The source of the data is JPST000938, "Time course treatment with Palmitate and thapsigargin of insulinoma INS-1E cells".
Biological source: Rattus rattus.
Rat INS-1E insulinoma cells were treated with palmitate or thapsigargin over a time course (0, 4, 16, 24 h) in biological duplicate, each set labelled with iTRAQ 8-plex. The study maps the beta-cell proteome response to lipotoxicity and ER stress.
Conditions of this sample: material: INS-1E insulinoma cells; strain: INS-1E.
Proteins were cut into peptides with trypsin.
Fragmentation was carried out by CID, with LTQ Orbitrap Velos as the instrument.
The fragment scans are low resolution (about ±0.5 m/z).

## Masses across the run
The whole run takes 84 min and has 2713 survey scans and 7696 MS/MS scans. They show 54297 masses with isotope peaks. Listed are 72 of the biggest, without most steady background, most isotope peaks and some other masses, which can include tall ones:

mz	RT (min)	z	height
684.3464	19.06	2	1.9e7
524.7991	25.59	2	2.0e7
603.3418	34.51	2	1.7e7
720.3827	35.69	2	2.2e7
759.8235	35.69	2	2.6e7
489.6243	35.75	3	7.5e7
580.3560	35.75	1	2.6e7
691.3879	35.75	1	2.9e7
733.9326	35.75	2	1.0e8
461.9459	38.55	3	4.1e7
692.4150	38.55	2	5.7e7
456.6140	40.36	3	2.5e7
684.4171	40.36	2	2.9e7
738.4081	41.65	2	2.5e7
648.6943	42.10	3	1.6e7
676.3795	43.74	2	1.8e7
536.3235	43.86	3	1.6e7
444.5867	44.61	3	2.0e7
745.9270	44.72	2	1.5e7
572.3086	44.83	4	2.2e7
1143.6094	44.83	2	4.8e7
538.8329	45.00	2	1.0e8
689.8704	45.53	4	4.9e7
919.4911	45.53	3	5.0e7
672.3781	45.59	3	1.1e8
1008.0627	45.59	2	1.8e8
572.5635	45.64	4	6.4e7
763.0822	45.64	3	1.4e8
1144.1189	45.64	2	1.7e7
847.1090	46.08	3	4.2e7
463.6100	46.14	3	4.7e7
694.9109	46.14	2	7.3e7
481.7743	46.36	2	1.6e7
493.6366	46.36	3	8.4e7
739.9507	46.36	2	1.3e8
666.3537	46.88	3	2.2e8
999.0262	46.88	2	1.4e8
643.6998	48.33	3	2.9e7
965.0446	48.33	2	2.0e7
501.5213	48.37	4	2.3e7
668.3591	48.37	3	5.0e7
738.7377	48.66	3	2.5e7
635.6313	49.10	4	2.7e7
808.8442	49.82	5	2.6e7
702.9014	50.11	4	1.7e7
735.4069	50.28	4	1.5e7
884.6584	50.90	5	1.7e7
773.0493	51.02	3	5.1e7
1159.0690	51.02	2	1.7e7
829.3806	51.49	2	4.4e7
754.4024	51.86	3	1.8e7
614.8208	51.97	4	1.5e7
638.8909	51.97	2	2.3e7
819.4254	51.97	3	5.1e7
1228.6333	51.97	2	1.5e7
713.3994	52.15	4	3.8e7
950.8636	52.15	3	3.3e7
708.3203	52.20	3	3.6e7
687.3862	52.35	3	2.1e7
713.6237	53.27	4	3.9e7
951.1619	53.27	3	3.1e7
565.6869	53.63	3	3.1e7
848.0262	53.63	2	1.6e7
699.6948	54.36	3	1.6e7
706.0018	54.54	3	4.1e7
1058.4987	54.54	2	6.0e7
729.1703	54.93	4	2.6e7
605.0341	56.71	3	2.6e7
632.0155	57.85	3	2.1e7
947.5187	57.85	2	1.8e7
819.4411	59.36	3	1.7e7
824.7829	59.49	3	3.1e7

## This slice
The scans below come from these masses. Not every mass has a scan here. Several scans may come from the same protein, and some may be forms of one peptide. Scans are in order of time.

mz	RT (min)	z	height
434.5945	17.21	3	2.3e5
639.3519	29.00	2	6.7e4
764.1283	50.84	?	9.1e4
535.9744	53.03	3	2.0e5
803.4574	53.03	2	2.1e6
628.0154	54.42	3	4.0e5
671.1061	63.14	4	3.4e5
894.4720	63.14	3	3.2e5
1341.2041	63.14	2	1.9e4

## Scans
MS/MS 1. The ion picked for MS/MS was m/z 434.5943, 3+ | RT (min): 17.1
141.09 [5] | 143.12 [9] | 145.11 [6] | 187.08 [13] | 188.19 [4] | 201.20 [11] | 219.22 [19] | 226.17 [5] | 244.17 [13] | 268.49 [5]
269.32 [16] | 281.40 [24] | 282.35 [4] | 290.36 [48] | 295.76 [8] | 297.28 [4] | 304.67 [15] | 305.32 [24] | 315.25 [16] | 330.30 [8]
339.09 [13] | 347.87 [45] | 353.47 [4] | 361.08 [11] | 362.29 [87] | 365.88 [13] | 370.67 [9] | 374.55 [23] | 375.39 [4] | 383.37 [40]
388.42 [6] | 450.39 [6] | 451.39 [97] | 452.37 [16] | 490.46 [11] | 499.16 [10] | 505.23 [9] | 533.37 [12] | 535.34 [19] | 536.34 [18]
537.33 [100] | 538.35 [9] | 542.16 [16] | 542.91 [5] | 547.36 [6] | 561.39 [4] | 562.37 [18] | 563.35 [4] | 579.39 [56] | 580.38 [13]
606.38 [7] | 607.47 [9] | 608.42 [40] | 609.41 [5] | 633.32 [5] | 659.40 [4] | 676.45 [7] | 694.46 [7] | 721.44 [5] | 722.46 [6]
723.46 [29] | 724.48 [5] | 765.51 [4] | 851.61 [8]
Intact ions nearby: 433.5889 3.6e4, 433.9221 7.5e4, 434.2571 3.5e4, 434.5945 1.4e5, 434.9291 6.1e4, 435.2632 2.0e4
Peak identities: nothing assigned
Best candidate: unidentified

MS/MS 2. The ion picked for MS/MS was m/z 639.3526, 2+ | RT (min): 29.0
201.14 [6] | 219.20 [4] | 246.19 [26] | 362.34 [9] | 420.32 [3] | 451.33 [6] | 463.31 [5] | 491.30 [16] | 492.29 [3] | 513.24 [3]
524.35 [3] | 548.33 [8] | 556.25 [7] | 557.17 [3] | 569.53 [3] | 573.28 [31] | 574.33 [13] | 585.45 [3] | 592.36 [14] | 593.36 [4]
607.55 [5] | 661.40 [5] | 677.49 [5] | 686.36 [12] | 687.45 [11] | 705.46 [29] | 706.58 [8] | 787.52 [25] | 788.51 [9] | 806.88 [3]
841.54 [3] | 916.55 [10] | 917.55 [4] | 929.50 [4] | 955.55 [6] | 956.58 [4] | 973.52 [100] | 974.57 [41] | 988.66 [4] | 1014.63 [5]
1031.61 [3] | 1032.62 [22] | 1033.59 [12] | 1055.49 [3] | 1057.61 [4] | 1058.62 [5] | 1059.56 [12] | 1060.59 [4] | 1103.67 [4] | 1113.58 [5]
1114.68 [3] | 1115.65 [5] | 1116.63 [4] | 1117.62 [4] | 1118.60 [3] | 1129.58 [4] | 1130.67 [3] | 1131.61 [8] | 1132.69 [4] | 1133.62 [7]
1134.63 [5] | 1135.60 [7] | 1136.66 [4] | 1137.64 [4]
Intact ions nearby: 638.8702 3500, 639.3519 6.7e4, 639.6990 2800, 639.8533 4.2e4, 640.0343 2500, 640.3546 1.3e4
Peak identities:
246.19	y2
362.34	b1
463.31	a2
491.30	b2
492.29	b2 iso1
556.25	y5-NH3
557.17	y5-NH3 iso1
573.28	y5
592.36	b3
593.36	b3 iso1
677.49	a4
686.36	y6
705.46	b4
706.58	b4 iso1
787.52	y7
788.51	y7 iso1
916.55	y8
917.55	y8 iso1
1014.63	b7-H2O
1032.62	b7
1033.59	b7 iso1
1103.67	b8
Best candidate: (itraq8)-GETLPTEAR, near certain, 99%

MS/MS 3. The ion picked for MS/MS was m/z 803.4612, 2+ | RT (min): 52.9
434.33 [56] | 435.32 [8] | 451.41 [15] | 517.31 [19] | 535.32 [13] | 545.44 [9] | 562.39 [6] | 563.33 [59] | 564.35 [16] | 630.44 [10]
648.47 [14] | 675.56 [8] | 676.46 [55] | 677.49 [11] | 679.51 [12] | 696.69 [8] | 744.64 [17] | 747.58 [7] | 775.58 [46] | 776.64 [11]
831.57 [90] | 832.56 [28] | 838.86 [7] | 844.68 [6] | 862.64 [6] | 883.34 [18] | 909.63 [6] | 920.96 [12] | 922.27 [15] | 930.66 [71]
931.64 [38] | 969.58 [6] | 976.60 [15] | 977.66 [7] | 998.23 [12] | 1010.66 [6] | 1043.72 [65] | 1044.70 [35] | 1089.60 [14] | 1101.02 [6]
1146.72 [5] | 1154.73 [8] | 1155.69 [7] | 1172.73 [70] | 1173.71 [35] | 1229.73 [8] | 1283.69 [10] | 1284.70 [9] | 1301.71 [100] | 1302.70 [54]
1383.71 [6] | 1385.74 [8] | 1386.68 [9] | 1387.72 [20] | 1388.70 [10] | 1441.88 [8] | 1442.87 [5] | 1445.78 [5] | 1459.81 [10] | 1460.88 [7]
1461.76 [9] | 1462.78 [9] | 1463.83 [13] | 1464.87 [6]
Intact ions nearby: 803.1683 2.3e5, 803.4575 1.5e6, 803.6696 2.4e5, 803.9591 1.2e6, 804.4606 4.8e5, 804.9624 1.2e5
Peak identities:
434.33	b1
435.32	b1 iso1
517.31	y5
535.32	a2
545.44	b2-H2O
563.33	b2
564.35	b2 iso1
630.44	y6
648.47	a3
676.46	b3
677.49	b3 iso1
744.64	y7
747.58	a4
775.58	b4
776.64	b4 iso1
831.57	y8
832.56	y8 iso1
844.68	b5-H2O
862.64	b5
930.66	y9
931.64	y9 iso1
976.60	b6
977.66	b6 iso1
1043.72	y10
1044.70	y10 iso1
1089.60	b7
1146.72	b8
1154.73	y11-H2O
1172.73	y11
1173.71	y11 iso1
1229.73	b9-H2O
Best candidate: (itraq8)-EELVSNLGTIAR, near certain, 99%

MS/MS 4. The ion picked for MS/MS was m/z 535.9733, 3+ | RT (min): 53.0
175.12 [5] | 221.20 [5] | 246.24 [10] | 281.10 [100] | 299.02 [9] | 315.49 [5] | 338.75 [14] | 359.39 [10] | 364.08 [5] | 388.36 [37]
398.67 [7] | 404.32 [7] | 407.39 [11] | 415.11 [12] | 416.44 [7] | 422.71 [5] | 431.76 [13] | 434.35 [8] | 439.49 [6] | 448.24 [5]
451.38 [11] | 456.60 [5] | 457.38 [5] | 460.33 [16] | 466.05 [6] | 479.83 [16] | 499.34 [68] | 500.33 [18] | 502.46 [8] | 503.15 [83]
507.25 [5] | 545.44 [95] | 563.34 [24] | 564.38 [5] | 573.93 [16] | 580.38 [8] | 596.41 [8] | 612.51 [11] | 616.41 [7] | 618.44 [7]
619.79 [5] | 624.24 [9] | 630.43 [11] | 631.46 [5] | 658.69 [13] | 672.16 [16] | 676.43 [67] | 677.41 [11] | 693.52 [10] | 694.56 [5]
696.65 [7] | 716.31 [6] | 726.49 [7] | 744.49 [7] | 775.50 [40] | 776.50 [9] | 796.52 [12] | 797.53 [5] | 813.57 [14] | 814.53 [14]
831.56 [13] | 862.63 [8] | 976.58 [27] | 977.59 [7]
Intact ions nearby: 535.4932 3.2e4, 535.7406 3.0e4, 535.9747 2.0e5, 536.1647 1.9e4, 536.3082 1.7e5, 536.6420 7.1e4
The same neutral mass as scan 3, in a different charge state and at about the same time. The peaks in common include that scan's b2, b3, b4, b5, b6, y6, y7 and y8.
Peak identities:
175.12	y1
246.24	y2
338.75	b3²⁺
359.39	y3
388.36	b4²⁺
407.39	y8-H2O²⁺
416.44	y8²⁺
431.76	b5²⁺
434.35	b1
460.33	y4
466.05	y9²⁺
479.83	b6-H2O²⁺
499.34	y5-H2O
545.44	b7²⁺
563.34	b2
564.38	b2 iso1
573.93	b8²⁺
624.24	b9²⁺
630.43	y6
631.46	y6 iso1
672.16	b10-H2O²⁺
676.43	b3
677.41	b3 iso1
726.49	y7-H2O
744.49	y7
775.50	b4
776.50	b4 iso1
814.53	y8-NH3
831.56	y8
862.63	b5
976.58	b6
977.59	b6 iso1
Best candidate: (itraq8)-EELVSNLGTIAR, near certain, 99%

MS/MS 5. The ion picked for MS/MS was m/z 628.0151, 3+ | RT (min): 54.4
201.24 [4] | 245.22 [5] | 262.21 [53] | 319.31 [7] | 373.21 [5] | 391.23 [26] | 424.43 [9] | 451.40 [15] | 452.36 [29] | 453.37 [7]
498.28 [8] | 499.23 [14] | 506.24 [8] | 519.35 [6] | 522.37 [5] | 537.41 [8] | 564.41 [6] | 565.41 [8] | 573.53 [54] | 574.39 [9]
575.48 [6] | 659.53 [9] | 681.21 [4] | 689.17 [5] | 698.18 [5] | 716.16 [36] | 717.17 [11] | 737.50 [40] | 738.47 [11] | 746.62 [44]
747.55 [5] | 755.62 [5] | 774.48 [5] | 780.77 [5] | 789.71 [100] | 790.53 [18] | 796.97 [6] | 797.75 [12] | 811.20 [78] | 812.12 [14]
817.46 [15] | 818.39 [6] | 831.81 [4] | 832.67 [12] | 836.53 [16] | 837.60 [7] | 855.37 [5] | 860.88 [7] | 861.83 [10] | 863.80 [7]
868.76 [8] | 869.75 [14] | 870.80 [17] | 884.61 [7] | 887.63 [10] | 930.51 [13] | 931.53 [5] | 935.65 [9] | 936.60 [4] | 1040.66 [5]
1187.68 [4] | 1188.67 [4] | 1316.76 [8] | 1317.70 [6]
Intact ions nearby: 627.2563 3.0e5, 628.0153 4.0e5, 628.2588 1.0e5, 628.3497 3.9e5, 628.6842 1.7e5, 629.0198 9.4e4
Peak identities:
262.21	y2
373.21	y3-H2O
391.23	y3
424.43	a1
452.36	b1
453.37	b1 iso1
506.24	y4
537.41	a2
564.41	y10-H2O²⁺
565.41	b2
573.53	y10²⁺
659.53	y12²⁺
689.17	b10²⁺
716.16	y13²⁺
737.50	b4
738.47	b4 iso1
746.62	b11²⁺
811.20	b12²⁺
817.46	y7-NH3
818.39	y7-NH3 iso1
836.53	b5
837.60	b5 iso1
930.51	y8-NH3
931.53	y8-NH3 iso1
935.65	b6
936.60	b6 iso1
Best candidate: (itraq8)-FLGDVVLTARDESR, near certain, 99%

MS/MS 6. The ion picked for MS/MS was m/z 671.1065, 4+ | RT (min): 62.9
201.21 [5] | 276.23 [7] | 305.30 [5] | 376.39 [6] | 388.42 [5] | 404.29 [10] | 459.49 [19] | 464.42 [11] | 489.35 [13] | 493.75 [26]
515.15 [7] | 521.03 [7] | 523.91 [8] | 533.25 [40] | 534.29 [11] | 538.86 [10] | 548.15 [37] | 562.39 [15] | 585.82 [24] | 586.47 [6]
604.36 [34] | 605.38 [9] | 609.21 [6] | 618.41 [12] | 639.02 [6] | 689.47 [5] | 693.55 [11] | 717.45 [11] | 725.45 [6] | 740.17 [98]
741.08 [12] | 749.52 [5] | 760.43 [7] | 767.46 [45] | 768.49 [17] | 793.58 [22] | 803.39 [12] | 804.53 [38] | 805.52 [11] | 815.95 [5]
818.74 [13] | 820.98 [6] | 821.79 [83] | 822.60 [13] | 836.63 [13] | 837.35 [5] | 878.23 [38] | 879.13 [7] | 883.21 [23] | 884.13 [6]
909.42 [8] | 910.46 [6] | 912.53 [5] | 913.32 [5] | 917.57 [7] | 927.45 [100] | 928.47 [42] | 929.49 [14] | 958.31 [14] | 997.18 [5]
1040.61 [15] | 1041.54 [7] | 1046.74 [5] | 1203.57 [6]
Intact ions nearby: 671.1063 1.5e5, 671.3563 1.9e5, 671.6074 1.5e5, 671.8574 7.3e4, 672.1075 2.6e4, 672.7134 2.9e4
Peak identities:
276.23	y2
376.39	b1
404.29	y3
459.49	b6²⁺
464.42	y7²⁺
489.35	b2
521.03	y8²⁺
523.91	b7²⁺
533.25	y4
534.29	y4 iso1
604.36	y5
605.38	y5 iso1
618.41	b3
689.47	b4
740.17	b8²⁺
767.46	y6
768.49	y6 iso1
804.53	b5
805.52	b5 iso1
818.74	y10²⁺
821.79	b9²⁺
878.23	b10²⁺
883.21	y11²⁺
909.42	y7-H2O
917.57	b6
927.45	y7
928.47	y7 iso1
958.31	b11²⁺
997.18	y13²⁺
1040.61	y8
1041.54	y8 iso1
1046.74	b7
1203.57	y9
Best candidate: (itraq8)-AIEADIEK(itraq8)YIC(cam)YAEQTR, near certain, 99%

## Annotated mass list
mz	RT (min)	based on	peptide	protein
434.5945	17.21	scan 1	unknown	-
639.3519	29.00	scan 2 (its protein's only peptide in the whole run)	(itraq8)-GETLPTEAR	Xrn1 (rests on one peptide)
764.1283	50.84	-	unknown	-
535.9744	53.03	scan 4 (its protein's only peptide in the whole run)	(itraq8)-EELVSNLGTIAR	Trap1 (rests on one peptide)
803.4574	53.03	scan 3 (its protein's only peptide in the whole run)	(itraq8)-EELVSNLGTIAR	Trap1 (rests on one peptide)
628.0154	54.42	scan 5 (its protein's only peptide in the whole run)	(itraq8)-FLGDVVLTARDESR	Cbr1 (rests on one peptide)
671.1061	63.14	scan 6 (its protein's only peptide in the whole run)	(itraq8)-AIEADIEK(itraq8)YIC(cam)YAEQTR	Nt5dc3 (rests on one peptide)
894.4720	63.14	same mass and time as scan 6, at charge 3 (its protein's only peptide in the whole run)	(itraq8)-AIEADIEK(itraq8)YIC(cam)YAEQTR	Nt5dc3 (rests on one peptide)
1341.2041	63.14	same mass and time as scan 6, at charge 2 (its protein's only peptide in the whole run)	(itraq8)-AIEADIEK(itraq8)YIC(cam)YAEQTR	Nt5dc3 (rests on one peptide)